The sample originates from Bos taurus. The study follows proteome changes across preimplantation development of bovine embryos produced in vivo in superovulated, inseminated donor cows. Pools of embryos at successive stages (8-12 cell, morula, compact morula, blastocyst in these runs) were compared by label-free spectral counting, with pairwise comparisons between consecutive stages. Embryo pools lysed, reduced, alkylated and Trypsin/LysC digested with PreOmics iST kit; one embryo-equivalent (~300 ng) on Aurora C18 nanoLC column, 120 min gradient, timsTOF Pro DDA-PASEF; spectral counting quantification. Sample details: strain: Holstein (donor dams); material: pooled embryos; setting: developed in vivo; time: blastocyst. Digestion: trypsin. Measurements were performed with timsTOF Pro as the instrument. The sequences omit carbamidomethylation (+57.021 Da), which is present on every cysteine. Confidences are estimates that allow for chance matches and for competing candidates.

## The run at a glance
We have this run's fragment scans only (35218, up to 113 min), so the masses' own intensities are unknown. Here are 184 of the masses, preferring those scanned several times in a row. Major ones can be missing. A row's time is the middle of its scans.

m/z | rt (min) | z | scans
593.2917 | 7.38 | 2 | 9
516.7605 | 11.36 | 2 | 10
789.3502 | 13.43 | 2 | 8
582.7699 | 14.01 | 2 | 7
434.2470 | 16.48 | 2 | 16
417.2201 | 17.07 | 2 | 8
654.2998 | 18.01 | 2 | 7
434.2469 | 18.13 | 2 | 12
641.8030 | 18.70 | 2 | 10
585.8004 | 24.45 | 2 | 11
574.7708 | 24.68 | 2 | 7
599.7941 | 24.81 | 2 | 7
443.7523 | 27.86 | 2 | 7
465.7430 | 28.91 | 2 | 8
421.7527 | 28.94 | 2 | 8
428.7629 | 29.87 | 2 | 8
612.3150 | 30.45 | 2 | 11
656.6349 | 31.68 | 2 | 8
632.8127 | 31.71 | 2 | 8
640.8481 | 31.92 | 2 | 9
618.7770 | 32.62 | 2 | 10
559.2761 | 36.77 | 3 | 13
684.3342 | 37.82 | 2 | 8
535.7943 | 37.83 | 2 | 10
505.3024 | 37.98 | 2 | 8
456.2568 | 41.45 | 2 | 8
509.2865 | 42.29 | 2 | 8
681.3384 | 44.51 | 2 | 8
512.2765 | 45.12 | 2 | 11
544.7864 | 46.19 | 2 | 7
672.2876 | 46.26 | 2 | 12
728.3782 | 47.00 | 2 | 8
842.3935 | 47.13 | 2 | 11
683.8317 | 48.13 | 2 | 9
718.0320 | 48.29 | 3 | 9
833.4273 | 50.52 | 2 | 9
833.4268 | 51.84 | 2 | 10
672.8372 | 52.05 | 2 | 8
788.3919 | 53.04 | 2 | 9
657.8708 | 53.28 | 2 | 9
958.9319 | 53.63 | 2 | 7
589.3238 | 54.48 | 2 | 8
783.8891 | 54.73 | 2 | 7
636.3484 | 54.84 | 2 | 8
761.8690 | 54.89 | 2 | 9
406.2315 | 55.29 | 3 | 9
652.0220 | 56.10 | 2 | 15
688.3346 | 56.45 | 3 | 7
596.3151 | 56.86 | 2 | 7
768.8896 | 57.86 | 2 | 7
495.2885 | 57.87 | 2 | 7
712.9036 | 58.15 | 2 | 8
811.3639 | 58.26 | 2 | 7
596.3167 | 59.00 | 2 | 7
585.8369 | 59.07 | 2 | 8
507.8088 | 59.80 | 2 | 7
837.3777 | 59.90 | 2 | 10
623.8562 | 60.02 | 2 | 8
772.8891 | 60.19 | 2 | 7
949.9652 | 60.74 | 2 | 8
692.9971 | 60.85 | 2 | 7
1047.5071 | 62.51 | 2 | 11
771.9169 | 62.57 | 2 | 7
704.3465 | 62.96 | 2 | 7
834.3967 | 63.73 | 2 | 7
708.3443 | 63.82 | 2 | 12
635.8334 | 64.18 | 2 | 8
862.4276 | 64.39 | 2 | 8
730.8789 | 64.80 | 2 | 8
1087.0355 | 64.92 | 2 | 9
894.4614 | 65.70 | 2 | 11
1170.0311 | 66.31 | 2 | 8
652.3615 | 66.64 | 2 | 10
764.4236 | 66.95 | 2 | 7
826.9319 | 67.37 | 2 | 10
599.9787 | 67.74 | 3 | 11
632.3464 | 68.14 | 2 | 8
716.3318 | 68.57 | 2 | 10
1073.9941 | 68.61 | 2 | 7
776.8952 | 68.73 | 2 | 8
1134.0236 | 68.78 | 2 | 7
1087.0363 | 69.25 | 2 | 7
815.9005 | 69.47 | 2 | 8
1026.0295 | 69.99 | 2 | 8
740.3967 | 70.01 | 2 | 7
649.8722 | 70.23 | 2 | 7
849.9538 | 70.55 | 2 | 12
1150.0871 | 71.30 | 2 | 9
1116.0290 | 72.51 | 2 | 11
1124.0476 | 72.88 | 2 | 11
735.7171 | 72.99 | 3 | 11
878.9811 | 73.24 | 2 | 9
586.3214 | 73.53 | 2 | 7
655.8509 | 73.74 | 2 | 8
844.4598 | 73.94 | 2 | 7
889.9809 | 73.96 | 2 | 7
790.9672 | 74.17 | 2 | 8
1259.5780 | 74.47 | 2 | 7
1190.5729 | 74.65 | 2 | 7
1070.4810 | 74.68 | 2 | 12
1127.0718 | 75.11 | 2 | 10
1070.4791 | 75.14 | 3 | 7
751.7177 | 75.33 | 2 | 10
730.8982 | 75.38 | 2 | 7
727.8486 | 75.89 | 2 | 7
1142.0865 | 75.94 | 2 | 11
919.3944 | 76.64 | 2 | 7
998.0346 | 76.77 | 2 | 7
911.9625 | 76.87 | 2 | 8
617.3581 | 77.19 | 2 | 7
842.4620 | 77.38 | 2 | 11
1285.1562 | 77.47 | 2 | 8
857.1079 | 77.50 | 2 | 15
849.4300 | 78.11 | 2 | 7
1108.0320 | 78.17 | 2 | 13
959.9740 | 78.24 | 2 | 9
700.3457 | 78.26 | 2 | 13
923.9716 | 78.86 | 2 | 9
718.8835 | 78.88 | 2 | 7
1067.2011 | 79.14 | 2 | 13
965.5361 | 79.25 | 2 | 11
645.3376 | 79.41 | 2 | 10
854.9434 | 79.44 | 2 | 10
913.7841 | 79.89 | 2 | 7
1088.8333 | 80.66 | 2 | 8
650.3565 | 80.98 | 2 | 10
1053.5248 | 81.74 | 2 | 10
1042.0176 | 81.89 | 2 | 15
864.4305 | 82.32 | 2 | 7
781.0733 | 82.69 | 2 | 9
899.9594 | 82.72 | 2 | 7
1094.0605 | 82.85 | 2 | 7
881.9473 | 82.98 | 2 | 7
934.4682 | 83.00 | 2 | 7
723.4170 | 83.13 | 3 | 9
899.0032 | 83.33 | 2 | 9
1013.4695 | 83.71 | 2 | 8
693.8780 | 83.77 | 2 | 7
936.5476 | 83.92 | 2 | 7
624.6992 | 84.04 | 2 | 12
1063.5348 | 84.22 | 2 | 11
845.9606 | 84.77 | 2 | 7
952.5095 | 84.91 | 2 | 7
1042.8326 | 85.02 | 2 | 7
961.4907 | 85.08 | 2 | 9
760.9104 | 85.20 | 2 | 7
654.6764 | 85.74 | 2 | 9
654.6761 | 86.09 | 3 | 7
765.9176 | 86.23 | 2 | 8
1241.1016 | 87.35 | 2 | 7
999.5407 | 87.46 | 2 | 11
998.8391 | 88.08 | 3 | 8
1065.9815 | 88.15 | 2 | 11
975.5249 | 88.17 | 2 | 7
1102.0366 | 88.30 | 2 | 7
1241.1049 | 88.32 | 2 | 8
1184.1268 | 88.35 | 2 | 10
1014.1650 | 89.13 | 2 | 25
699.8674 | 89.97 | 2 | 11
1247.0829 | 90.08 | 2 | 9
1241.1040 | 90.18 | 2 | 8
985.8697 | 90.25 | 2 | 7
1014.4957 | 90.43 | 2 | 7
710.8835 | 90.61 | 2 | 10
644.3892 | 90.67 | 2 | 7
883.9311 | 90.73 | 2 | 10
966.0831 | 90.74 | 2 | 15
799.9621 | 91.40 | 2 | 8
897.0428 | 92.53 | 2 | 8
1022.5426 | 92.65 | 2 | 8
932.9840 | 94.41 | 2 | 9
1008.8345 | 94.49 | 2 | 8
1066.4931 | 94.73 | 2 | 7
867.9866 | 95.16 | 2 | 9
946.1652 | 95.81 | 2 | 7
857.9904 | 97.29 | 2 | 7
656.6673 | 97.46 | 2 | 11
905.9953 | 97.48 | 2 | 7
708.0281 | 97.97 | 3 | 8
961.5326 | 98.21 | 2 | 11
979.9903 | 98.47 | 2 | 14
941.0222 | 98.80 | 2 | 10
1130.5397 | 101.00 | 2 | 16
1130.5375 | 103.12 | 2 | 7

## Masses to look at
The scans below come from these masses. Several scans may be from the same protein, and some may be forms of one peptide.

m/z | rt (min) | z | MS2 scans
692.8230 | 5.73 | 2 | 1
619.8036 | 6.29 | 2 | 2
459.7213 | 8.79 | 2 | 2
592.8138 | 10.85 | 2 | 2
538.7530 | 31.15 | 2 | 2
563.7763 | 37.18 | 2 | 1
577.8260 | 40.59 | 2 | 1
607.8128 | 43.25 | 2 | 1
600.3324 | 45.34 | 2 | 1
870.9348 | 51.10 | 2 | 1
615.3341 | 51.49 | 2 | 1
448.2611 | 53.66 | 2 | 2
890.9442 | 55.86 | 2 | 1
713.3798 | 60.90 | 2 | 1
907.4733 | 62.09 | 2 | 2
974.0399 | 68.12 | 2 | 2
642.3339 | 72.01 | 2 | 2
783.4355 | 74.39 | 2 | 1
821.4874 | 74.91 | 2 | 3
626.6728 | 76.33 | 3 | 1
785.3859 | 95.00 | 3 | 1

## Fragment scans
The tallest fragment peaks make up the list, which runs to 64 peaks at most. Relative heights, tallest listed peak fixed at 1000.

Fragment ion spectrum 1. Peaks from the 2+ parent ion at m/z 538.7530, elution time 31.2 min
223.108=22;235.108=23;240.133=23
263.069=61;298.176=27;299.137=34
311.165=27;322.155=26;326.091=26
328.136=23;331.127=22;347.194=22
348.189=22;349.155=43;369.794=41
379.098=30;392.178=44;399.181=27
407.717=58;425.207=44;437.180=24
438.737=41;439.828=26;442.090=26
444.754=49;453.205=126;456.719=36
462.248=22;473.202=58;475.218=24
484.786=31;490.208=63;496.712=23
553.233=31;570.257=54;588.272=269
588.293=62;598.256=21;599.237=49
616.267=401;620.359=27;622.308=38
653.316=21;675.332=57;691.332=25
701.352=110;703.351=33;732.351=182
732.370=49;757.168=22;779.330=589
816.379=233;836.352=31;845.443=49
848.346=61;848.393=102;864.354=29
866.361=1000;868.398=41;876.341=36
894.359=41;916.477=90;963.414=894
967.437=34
Ions assigned:
* 453.205 = y3 +YDR
* 616.267 = y4 +Y
* 779.330 = y5 +Y
* 866.361 = y6 +S
* 963.414 = y7 +P
* 298.176 = b3 +IPS
* 598.256 = y4-18
* 599.237 = y4-17
* 848.346 = y6-18
* 473.202 = y7-18^2+
Top hit: IPSYYYDR
Match probability: 0.99

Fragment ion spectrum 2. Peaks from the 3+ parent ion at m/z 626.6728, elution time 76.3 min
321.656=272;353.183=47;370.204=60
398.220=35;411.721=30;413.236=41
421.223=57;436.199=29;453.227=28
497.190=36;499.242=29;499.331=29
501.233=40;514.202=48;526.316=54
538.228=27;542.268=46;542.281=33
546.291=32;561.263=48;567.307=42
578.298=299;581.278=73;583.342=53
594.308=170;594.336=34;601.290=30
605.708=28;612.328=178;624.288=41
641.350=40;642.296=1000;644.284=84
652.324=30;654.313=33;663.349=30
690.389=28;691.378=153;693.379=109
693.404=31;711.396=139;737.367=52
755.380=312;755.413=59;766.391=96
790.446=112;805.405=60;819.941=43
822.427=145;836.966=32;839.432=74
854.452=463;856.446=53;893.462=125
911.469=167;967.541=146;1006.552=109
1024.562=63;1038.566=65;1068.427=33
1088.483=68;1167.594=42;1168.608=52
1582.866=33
Ions assigned:
* 398.220 = y3 +NHK
* 642.296 = y5 +PM[Oxidation]
* 321.656 = y5^2+
* 755.380 = y6 +L
* 854.452 = y7 +V
* 967.541 = y8 +I
* 1038.566 = y9 +A
* 1167.594 = y10 +E
* 690.389 = y12^2+ +LV
* 546.291 = y14^3+ +QE
* 370.204 = b3 +QIQ
* 499.242 = b4 +E
* 612.328 = b5 +L
* 711.396 = b6 +V
* 911.469 = b8 +EA
* 1024.562 = b9 +I
* 578.298 = y5-64
* 691.378 = y6-64
* 790.446 = y7-64
* 353.183 = b3-17
* 594.336 = b5-18
* 693.404 = b6-18
* 822.427 = b7-18
* 893.462 = b8-18
* 1006.552 = b9-18
* 413.236 = internal LVEA
Top hit: QIQELVEAIVLPM[Oxidation]NHK
Match probability: 0.99

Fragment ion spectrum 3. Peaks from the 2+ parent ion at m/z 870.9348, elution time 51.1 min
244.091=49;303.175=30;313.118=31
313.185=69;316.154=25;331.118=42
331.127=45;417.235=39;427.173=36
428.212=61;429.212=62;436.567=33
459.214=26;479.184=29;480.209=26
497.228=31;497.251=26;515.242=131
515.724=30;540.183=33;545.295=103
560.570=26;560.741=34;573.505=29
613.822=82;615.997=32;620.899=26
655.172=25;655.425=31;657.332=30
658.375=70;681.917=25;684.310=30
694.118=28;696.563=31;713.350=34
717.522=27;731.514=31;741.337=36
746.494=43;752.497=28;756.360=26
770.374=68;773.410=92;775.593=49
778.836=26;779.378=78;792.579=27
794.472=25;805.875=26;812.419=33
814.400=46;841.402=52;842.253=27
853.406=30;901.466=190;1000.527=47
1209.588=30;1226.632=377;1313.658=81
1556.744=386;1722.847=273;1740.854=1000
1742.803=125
Ions assigned:
* 545.295 = y4
* 658.375 = y5 +L
* 773.410 = y6 +D
* 901.466 = y7 +Q
* 1000.527 = y8 +V
* 1226.632 = y10 +PE
* 613.822 = y10^2+
* 1313.658 = y11 +S
* 657.332 = y11^2+
* 1556.744 = y13 +QD
* 814.400 = y14^2+ +A
* 313.185 = b3 +LAQ
* 428.212 = b4 +D
* 515.242 = b5 +S
* 741.337 = b7 +PE
* 1209.588 = y10-17
* 805.875 = y14-17^2+
* 497.228 = b5-18
* 1740.854 = precursor
Top hit: LAQDSPEVQDLQLER
Match probability: 0.99

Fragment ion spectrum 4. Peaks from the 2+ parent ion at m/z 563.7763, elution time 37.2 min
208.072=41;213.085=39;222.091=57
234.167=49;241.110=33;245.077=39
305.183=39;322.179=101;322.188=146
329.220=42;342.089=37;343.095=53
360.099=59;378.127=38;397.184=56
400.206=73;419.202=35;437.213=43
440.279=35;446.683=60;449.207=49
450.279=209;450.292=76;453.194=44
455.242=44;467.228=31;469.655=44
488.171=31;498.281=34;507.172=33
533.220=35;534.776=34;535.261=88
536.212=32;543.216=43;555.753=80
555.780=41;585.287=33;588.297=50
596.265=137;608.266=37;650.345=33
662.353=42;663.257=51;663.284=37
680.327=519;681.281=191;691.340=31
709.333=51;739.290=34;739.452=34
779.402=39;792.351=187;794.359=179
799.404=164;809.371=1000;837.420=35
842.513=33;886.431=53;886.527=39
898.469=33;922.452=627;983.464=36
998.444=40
Ions assigned:
* 450.279 = y3 +FRK
* 680.327 = y5 +DD
* 809.371 = y6 +E
* 922.452 = y7 +L
* 535.261 = y8^2+ +F
* 792.351 = y6-17
* 342.089 = internal EDD-18
* 360.099 = internal EDD
* 378.127 = internal DDF
* 419.202 = internal DFR
Top hit: GFLEDDFRK
Match probability: 0.99

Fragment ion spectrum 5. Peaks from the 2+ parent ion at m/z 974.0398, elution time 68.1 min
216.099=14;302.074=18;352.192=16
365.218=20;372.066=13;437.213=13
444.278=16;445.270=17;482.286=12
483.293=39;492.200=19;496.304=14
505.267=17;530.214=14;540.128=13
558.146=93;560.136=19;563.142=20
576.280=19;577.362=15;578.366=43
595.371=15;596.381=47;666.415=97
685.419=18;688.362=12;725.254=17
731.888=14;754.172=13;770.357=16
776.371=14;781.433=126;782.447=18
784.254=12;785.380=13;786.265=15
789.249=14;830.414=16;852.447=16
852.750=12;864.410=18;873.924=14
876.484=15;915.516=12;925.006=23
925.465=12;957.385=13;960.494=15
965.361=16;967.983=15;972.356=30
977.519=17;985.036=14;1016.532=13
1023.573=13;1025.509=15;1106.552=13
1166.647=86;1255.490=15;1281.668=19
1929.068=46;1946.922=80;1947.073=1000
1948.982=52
Ions assigned:
* 444.278 = y4
* 685.419 = y6 +QL
* 1166.647 = y10
* 1281.668 = y11 +D
* 482.286 = b5
* 595.371 = b6 +I
* 666.415 = b7 +A
* 781.433 = b8 +D
* 577.362 = b6-18
* 1947.073 = precursor
Top hit: VPLATIADPQQQQLSPLK
Match probability: 0.90

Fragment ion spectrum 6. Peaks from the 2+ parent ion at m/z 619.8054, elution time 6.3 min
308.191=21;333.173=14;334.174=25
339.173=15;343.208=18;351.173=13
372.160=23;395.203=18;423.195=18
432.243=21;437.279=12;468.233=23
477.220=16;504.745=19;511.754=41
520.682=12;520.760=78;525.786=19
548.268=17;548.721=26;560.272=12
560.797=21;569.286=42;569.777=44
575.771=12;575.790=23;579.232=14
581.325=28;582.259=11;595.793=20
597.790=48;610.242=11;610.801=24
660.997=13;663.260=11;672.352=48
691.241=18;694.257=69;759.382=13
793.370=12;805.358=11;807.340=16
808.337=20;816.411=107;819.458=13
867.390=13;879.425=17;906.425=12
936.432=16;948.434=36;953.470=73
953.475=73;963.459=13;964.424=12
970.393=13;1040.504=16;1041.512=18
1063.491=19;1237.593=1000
Ions assigned:
* 672.352 = y6
* 759.382 = y7 +S
* 816.411 = y8 +G
* 953.475 = y9 +H
* 1040.504 = y10 +S
* 520.760 = y10^2+
* 569.286 = y11^2+ +P
* 423.195 = b4
* 936.432 = y9-17
* 468.233 = y9-18^2+
* 511.754 = y10-18^2+
* 560.272 = y11-18^2+
* 395.203 = a4
* 610.801 = precursor-18^2+
* 1041.512 = y10 13C
Top hit: TPSHGSEGLTPR
Match probability: 0.90

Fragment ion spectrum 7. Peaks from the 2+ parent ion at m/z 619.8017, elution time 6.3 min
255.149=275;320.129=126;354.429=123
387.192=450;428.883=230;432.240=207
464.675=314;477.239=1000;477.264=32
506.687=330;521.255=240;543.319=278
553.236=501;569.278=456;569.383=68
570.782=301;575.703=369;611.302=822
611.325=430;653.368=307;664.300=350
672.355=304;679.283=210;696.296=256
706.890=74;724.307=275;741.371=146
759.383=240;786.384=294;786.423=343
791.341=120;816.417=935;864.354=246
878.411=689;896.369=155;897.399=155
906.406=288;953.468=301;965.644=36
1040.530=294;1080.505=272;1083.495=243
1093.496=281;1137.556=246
The same precursor as scan 6 and at about the same time. The peaks in common include that scan's y6, y7, y8, y9 and y11^2+.
Ions assigned:
* 543.319 = y5
* 672.355 = y6 +E
* 759.383 = y7 +S
* 816.417 = y8 +G
* 953.468 = y9 +H
* 477.239 = y9^2+
* 1137.556 = y11 +PS
* 569.278 = y11^2+
* 696.296 = b7
* 255.149 = y2-17
* 741.371 = y7-18
* 611.302 = precursor-17^2+
Top hit: TPSHGSEGLTPR
Match probability: 0.99

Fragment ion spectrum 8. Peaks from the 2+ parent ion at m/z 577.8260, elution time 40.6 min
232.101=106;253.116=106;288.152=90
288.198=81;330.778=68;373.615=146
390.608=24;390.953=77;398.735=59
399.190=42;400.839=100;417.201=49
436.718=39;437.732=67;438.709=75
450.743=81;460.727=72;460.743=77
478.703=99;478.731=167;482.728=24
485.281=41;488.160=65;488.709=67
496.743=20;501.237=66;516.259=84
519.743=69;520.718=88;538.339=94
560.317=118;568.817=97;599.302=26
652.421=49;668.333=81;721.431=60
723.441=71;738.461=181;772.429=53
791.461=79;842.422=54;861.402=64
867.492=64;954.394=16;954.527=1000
Ions assigned:
* 288.198 = y2 +LR
* 538.339 = y4 +LH
* 738.461 = y6 +SL
* 867.492 = y7 +E
* 954.527 = y8 +S
* 288.152 = b3 +TVS
* 417.201 = b4 +E
* 721.431 = y6-17
* 399.190 = b4-18
* 599.302 = b6-18
* 568.817 = precursor-18^2+
Top hit: TVSESLLHLR
Match probability: 0.99

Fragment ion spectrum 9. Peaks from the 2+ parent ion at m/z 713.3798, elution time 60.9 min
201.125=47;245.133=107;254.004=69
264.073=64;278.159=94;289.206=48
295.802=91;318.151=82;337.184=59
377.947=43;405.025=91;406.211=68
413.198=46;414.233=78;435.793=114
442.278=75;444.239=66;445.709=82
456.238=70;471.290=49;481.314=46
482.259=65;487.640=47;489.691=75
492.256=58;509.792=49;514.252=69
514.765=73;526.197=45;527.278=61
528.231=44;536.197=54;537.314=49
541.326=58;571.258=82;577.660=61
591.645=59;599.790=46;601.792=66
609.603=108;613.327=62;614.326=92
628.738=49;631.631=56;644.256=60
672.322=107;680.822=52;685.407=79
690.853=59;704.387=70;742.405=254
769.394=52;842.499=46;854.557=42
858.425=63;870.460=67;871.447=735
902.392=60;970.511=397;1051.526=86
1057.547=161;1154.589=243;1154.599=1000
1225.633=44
Ions assigned:
* 742.405 = y6
* 871.447 = y7 +E
* 970.511 = y8 +V
* 1057.547 = y9 +S
* 1154.599 = y10 +P
* 1225.633 = y11 +A
* 613.327 = y11^2+
* 201.125 = b2 +LS
* 456.238 = b5 +APS
* 481.314 = y4-17
* 413.198 = internal PSVE
* 528.231 = internal PSVED
Top hit: LSAPSVEDEPLLR
Match probability: 0.99

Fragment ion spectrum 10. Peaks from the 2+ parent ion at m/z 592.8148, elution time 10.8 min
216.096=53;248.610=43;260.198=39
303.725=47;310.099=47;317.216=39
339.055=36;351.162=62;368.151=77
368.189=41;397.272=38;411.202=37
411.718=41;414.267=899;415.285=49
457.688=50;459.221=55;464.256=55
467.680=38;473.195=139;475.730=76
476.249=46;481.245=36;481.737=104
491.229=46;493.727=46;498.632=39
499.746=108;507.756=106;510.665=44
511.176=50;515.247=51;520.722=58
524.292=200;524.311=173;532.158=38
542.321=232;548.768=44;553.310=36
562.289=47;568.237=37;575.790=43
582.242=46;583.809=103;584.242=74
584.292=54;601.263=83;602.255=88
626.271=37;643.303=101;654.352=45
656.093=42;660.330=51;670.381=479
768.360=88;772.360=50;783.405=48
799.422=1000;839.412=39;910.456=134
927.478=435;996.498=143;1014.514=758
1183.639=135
Ions assigned:
* 260.198 = y2 +LK
* 317.216 = y3 +G
* 414.267 = y4 +P
* 542.321 = y5 +Q
* 670.381 = y6 +Q
* 799.422 = y7 +E
* 927.478 = y8 +Q
* 464.256 = y8^2+
* 1014.514 = y9 +S
* 507.756 = y9^2+
* 515.247 = b5
* 643.303 = b6 +Q
* 910.456 = y8-17
* 996.498 = y9-18
* 368.189 = b4-18
* 626.271 = b6-17
* 583.809 = precursor-18^2+
* 584.292 = precursor-17^2+
* 216.096 = internal SQ
* 473.195 = internal SQEQ
Top hit: AVSQEQQPGLK
Match probability: 0.99

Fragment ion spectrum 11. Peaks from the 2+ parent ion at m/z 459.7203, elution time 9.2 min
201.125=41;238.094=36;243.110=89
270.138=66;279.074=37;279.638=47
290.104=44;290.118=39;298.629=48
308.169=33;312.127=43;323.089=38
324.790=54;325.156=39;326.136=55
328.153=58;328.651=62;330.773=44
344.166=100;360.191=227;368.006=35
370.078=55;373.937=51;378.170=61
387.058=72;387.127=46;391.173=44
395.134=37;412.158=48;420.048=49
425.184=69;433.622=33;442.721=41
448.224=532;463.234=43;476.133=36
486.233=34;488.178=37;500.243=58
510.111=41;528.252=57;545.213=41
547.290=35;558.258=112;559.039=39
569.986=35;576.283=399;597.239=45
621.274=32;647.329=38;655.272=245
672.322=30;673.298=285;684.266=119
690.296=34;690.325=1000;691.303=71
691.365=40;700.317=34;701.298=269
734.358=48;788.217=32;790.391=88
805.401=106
Ions assigned:
* 448.224 = y3 +SWR
* 576.283 = y4 +Q
* 690.325 = y5 +N
* 558.258 = b5
* 344.166 = y2-17
* 279.638 = y4-18^2+
* 672.322 = y5-18
* 673.298 = y5-17
* 325.156 = b3-18
* 326.136 = b3-17
* 201.125 = a2
* 243.110 = internal NQ
Top hit: EVNQSWR
Match probability: 0.90

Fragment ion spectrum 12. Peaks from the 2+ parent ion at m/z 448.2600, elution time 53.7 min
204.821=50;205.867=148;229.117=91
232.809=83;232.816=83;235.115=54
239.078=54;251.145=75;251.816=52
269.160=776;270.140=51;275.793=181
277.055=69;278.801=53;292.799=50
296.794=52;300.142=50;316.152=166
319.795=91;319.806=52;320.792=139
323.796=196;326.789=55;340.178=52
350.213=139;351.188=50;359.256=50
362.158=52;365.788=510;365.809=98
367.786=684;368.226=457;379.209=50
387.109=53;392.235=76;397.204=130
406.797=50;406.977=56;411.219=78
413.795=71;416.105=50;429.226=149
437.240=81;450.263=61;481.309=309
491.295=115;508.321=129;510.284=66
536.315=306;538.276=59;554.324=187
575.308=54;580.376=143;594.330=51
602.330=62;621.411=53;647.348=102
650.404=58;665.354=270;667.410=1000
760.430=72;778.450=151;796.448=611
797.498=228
Ions assigned:
* 269.160 = y2 +HI
* 368.226 = y3 +V
* 554.324 = y5 +SV
* 667.410 = y6 +L
* 229.117 = b2 +EV
* 429.226 = b4 +LS
* 350.213 = y3-18
* 536.315 = y5-18
* 411.219 = b4-18
* 510.284 = b5-18
Top hit: EVLSVVHI
Match probability: 0.98

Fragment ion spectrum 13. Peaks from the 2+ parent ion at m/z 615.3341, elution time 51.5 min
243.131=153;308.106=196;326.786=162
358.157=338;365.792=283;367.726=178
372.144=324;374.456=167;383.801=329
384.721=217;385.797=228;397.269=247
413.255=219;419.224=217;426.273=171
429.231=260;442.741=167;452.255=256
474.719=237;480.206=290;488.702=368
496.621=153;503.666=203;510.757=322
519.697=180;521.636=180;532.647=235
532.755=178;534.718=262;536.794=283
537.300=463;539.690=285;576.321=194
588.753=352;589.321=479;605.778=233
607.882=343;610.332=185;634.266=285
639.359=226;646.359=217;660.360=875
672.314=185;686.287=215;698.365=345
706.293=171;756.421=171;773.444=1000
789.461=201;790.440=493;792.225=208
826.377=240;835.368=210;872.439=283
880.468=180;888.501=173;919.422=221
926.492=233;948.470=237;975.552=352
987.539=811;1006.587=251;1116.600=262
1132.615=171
Ions assigned:
* 419.224 = y4
* 589.321 = y6 +GL
* 660.360 = y7 +A
* 773.444 = y8 +I
* 987.539 = y10 +DV
* 243.131 = b2 +IE
* 358.157 = b3 +D
* 698.365 = b7
* 756.421 = y8-17
* 880.468 = b9-18
Top hit: IEDVIAGLSANK
Match probability: 0.99

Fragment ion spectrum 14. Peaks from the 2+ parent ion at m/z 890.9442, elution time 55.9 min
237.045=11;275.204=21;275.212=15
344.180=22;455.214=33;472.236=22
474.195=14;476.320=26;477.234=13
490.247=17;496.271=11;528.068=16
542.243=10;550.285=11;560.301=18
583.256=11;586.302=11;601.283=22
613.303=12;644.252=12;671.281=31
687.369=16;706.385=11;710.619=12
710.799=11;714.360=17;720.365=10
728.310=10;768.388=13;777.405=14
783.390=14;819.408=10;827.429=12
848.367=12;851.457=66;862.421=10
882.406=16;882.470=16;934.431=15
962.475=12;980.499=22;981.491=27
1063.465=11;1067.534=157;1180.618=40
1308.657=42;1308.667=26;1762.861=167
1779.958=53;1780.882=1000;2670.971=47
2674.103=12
Ions assigned:
* 275.204 = y2 +KK
* 851.457 = y7
* 980.499 = y8 +E
* 1067.534 = y9 +S
* 1180.618 = y10 +L
* 1308.667 = y11 +Q
* 344.180 = b3 +ETL
* 601.283 = b5 +EQ
* 714.360 = b6 +L
* 687.369 = y6-17
* 962.475 = y8-18
* 455.214 = b4-18
* 783.390 = b7-18
* 1780.882 = precursor
* 472.236 = internal TLEQ
* 477.234 = internal LSEF
Top hit: ETLEQLSEFNDSLKK
Match probability: 0.99

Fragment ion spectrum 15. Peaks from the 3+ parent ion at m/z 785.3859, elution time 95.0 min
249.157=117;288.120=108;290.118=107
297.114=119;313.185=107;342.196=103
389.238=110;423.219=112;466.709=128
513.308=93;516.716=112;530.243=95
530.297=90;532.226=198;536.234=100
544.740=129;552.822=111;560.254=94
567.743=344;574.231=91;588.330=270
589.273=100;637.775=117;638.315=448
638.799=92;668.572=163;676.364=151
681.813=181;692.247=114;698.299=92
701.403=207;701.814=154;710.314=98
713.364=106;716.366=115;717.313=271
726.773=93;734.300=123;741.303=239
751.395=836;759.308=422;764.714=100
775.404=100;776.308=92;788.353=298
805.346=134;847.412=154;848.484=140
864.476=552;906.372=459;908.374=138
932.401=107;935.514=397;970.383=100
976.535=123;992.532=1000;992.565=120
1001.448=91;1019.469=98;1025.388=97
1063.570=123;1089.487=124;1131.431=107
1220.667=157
Ions assigned:
* 423.219 = y3 +FEK
* 638.315 = y5 +SQ
* 751.395 = y6 +L
* 864.476 = y7 +I
* 935.514 = y8 +A
* 992.532 = y9 +G
* 1063.570 = y10 +A
* 759.308 = b7
* 906.372 = b8 +F
* 1019.469 = b9 +L
* 716.366 = y14-17^2+
* 741.303 = b7-18
* 1001.448 = b9-18
* 313.185 = internal AGAI
Top hit: LTADDENFLSANAGAILSQFEK
Match probability: 0.90

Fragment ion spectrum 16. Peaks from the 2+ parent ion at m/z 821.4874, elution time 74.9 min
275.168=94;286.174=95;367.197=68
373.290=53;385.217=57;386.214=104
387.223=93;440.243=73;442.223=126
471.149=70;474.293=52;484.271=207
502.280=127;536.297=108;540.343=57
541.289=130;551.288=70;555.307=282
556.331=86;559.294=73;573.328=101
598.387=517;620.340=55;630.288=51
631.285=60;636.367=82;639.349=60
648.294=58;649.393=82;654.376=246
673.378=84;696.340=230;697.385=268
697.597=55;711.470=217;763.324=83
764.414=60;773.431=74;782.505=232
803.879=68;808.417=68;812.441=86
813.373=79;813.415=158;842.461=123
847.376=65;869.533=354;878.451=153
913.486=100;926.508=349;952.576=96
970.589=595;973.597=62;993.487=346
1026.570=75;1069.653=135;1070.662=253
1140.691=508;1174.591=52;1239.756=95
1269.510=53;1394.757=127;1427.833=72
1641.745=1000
Ions assigned:
* 275.168 = y2 +QK
* 598.387 = y5 +PII
* 711.470 = y6 +L
* 782.505 = y7 +A
* 869.533 = y8 +S
* 970.589 = y9 +T
* 1069.653 = y10 +V
* 1140.691 = y11 +A
* 1239.756 = y12 +V
* 1427.833 = y14 +TS
* 502.280 = b5
* 773.431 = b8 +AVT
* 952.576 = y9-18
* 484.271 = b5-18
* 555.307 = b6-18
* 654.376 = b7-18
* 842.461 = b9-18
* 913.486 = b10-18
* 1026.570 = b11-18
Top hit: TITSVAVTSALPIIQK
Match probability: 0.99

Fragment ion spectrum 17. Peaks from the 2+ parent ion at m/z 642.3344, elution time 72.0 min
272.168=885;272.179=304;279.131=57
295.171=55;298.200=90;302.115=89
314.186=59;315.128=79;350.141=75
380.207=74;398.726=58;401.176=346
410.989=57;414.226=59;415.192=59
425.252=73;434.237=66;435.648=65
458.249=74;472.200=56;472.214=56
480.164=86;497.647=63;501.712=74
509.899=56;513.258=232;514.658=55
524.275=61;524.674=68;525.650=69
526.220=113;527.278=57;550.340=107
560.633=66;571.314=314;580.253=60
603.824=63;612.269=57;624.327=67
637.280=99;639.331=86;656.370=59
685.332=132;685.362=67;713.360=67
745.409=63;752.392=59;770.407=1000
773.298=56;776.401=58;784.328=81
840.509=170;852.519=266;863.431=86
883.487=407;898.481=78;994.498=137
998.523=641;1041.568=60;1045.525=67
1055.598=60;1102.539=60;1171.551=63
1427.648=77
Ions assigned:
* 272.168 = y2 +PR
* 571.314 = y5 +ALD
* 770.407 = y7 +QA
* 883.487 = y8 +L
* 998.523 = y9 +D
* 401.176 = b3 +VWD
* 713.360 = b6 +LQA
* 624.327 = y6-18
* 752.392 = y7-18
* 994.498 = b9-18
* 685.362 = a6
* 415.192 = internal WDL
Top hit: VWDLQAALDPR
Match probability: 0.99

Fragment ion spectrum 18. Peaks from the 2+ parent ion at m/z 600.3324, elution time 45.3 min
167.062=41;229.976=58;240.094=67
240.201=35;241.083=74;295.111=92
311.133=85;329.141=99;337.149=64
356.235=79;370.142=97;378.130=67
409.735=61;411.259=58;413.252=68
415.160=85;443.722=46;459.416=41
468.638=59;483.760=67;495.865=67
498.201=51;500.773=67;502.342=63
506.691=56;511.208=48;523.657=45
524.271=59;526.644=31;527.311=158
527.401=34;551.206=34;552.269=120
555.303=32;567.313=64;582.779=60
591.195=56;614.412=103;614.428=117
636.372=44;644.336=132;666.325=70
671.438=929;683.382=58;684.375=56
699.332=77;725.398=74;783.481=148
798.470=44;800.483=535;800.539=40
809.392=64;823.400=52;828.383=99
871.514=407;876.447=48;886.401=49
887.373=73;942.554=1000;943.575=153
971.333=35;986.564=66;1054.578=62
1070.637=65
Ions assigned:
* 614.428 = y5
* 671.438 = y6 +G
* 800.483 = y7 +E
* 871.514 = y8 +A
* 942.554 = y9 +A
* 1070.637 = y10 +Q
* 329.141 = b3 +EQA
* 699.332 = b7
* 527.311 = y10-17^2+
* 240.094 = b2-18
* 241.083 = b2-17
* 311.133 = b3-18
* 511.208 = b5-18
* 809.392 = b8-18
Top hit: EQAAEGLQLIK
Match probability: 0.99

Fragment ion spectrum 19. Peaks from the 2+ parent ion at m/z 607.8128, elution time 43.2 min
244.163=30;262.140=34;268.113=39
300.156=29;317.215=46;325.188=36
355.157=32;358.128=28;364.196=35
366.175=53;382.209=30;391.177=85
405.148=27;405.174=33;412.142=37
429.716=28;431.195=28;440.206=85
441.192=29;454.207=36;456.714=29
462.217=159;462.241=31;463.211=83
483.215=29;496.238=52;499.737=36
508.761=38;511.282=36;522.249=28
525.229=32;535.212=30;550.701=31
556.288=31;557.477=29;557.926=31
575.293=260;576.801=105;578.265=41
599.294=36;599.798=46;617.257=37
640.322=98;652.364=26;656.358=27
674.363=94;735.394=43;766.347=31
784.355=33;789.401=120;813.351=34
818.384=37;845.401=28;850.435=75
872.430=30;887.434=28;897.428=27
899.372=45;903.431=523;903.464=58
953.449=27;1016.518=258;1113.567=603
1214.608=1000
Ions assigned:
* 262.140 = y2 +DK
* 391.177 = y3 +E
* 462.217 = y4 +A
* 575.293 = y5 +L
* 674.363 = y6 +V
* 789.401 = y7 +D
* 903.431 = y8 +N
* 1016.518 = y9 +I
* 508.761 = y9^2+
* 1113.567 = y10 +P
* 640.322 = b6
* 656.358 = y6-18
* 735.394 = b7-18
* 599.294 = precursor-17^2+
* 1214.608 = precursor
* 440.206 = internal PIND
* 599.798 = precursor-17^2+ 13C
Top hit: TPINDVLAEDK
Match probability: 0.99

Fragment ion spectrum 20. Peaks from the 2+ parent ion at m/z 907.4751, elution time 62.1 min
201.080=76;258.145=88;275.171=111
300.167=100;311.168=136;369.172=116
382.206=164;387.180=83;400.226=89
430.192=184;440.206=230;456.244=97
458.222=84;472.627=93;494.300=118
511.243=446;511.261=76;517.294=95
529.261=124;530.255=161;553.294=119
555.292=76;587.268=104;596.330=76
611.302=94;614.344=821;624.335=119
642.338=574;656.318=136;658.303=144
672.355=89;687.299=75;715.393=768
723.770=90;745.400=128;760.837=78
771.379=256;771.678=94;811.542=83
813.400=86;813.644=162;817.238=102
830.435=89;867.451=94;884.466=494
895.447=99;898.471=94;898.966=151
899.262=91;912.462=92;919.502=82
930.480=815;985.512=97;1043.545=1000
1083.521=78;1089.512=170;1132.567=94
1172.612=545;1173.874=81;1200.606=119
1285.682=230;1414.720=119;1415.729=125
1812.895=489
Ions assigned:
* 275.171 = y2 +QK
* 517.294 = y4 +EL
* 614.344 = y5 +P
* 715.393 = y6 +T
* 930.480 = y8 +TN
* 1043.545 = y9 +I
* 1172.612 = y10 +E
* 1285.682 = y11 +L
* 1414.720 = y12 +E
* 400.226 = b5
* 529.261 = b6 +E
* 642.338 = b7 +L
* 771.379 = b8 +E
* 884.466 = b9 +I
* 985.512 = b10 +T
* 1200.606 = b12 +NT
* 258.145 = y2-17
* 596.330 = y5-18
* 912.462 = y8-18
* 311.168 = b4-18
* 382.206 = b5-18
* 511.243 = b6-18
* 624.335 = b7-18
* 898.471 = precursor-18^2+
* 898.966 = precursor-17^2+
* 458.222 = internal EITN
* 1415.729 = y12 13C
Top hit: AASVAELEITNTPELQK
Match probability: 0.99

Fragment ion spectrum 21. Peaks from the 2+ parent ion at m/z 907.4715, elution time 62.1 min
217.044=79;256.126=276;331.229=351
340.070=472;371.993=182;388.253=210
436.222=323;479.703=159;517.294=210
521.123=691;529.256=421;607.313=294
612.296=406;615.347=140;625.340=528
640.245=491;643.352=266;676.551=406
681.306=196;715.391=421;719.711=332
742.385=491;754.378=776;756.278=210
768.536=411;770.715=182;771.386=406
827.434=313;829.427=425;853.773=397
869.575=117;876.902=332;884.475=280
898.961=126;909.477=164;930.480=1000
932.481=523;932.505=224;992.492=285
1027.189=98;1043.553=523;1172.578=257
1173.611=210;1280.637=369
Same precursor as scan 20 and at about the same time. Shared peaks include scan 20's b6, b8, b9, y4, y6, y8 and y9.
Ions assigned:
* 388.253 = y3 +LQK
* 517.294 = y4 +E
* 715.391 = y6 +TP
* 829.427 = y7 +N
* 930.480 = y8 +T
* 1043.553 = y9 +I
* 643.352 = y11^2+ +LE
* 529.256 = b6
* 771.386 = b8 +LE
* 884.475 = b9 +I
* 827.434 = y15-18^2+
* 1280.637 = b13-17
* 898.961 = precursor-17^2+
Top hit: AASVAELEITNTPELQK
Match probability: 0.90

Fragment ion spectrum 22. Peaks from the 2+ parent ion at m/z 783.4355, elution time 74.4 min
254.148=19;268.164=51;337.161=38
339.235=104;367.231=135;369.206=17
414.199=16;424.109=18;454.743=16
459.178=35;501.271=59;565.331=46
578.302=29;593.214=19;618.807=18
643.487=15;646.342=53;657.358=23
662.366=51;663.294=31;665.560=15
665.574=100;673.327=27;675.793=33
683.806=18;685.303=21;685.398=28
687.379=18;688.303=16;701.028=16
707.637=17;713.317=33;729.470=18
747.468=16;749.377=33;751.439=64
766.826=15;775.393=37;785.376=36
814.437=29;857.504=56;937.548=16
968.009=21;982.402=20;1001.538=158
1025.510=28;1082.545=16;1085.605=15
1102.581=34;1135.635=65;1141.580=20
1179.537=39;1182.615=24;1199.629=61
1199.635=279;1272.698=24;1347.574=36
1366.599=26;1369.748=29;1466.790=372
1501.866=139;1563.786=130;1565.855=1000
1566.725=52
Ions assigned:
* 662.366 = y5
* 1001.538 = y8 +PIE
* 501.271 = y8^2+
* 1102.581 = y9 +T
* 1199.635 = y10 +P
* 1369.748 = y12 +GL
* 1466.790 = y13 +P
* 254.148 = b3 +VPG
* 367.231 = b4 +L
* 565.331 = b6 +PT
* 1135.635 = y10-64
* 1182.615 = y10-17
* 339.235 = a4
* 751.439 = precursor-64^2+
* 1565.855 = precursor
* 268.164 = internal PGL
Top hit: VPGLPTPIENM[Oxidation]ILR
Match probability: 0.99

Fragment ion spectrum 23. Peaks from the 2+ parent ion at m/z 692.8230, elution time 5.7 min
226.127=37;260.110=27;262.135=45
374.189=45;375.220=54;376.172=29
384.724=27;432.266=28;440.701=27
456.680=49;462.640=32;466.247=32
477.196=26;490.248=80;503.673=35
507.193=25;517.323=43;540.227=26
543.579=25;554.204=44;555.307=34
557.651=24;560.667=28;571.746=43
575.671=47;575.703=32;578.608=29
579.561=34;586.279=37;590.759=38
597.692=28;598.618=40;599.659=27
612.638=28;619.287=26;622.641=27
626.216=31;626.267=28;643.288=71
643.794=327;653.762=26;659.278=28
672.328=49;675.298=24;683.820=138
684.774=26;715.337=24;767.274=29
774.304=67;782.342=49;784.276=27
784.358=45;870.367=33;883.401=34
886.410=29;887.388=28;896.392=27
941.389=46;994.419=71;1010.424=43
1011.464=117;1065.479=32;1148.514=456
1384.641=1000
Ions assigned:
* 262.135 = y2 +DK
* 375.220 = y3 +I
* 490.248 = y4 +D
* 619.287 = y5 +E
* 782.342 = y6 +Y
* 883.401 = y7 +T
* 1011.464 = y8 +Q
* 1148.514 = y9 +H
* 643.288 = y10^2+ +H
* 374.189 = b3 +VHH
* 1010.424 = b8
* 994.419 = y8-17
* 683.820 = precursor-18^2+
* 1384.641 = precursor
Top hit: VHHQTYEDIDK
Match probability: 0.99

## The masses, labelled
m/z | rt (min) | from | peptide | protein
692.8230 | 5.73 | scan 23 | VHHQTYEDIDK | MRPS22
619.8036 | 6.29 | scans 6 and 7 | TPSHGSEGLTPR | CDC5L
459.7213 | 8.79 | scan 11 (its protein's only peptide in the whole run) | EVNQSWR | FOLR1 (rests on one peptide)
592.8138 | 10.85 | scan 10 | AVSQEQQPGLK | ABCF1
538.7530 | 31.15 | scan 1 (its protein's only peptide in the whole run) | IPSYYYDR | TFPI2 (rests on one peptide)
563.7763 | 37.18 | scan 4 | GFLEDDFRK | SHMT2
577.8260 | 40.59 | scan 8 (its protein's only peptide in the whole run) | TVSESLLHLR | AGPAT4 (rests on one peptide)
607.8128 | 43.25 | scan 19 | TPINDVLAEDK | MRPS22
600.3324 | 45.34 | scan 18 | EQAAEGLQLIK | MRPS22
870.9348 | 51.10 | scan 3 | LAQDSPEVQDLQLER | VPS37C
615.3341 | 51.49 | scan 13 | IEDVIAGLSANK | PLEKHA7
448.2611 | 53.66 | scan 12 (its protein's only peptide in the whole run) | EVLSVVHI | BDP1 (rests on one peptide)
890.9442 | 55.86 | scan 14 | ETLEQLSEFNDSLKK | LZIC
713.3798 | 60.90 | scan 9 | LSAPSVEDEPLLR | RRM2
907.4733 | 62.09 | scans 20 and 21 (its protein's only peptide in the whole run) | AASVAELEITNTPELQK | KDM3A (rests on one peptide)
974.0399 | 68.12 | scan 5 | VPLATIADPQQQQLSPLK | RRM2
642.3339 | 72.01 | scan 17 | VWDLQAALDPR | FBXW11
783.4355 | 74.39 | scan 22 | VPGLPTPIENM[Oxidation]ILR | PRPF8
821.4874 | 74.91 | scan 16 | TITSVAVTSALPIIQK | PLIN2
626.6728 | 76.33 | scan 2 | QIQELVEAIVLPM[Oxidation]NHK | PSMC3
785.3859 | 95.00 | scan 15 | LTADDENFLSANAGAILSQFEK | LZIC

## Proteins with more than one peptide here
- Scans 5 and 9: 2 peptides of Ribonucleoside-diphosphate reductase subunit M2 (RRM2, A0AAA9TZT4). These scans cover residues 46-63 and 102-114 of its 429 residues.
- Scans 14 and 15: 2 peptides of Protein LZIC (LZIC, Q3SZ96). These scans cover residues 45-59 and 142-163 of its 196 residues.
- Scans 18, 19 and 23: 3 peptides of Small ribosomal subunit protein mS22 (MRPS22, P82649). These scans cover residues 135-145, 244-254 and 318-328 of its 359 residues.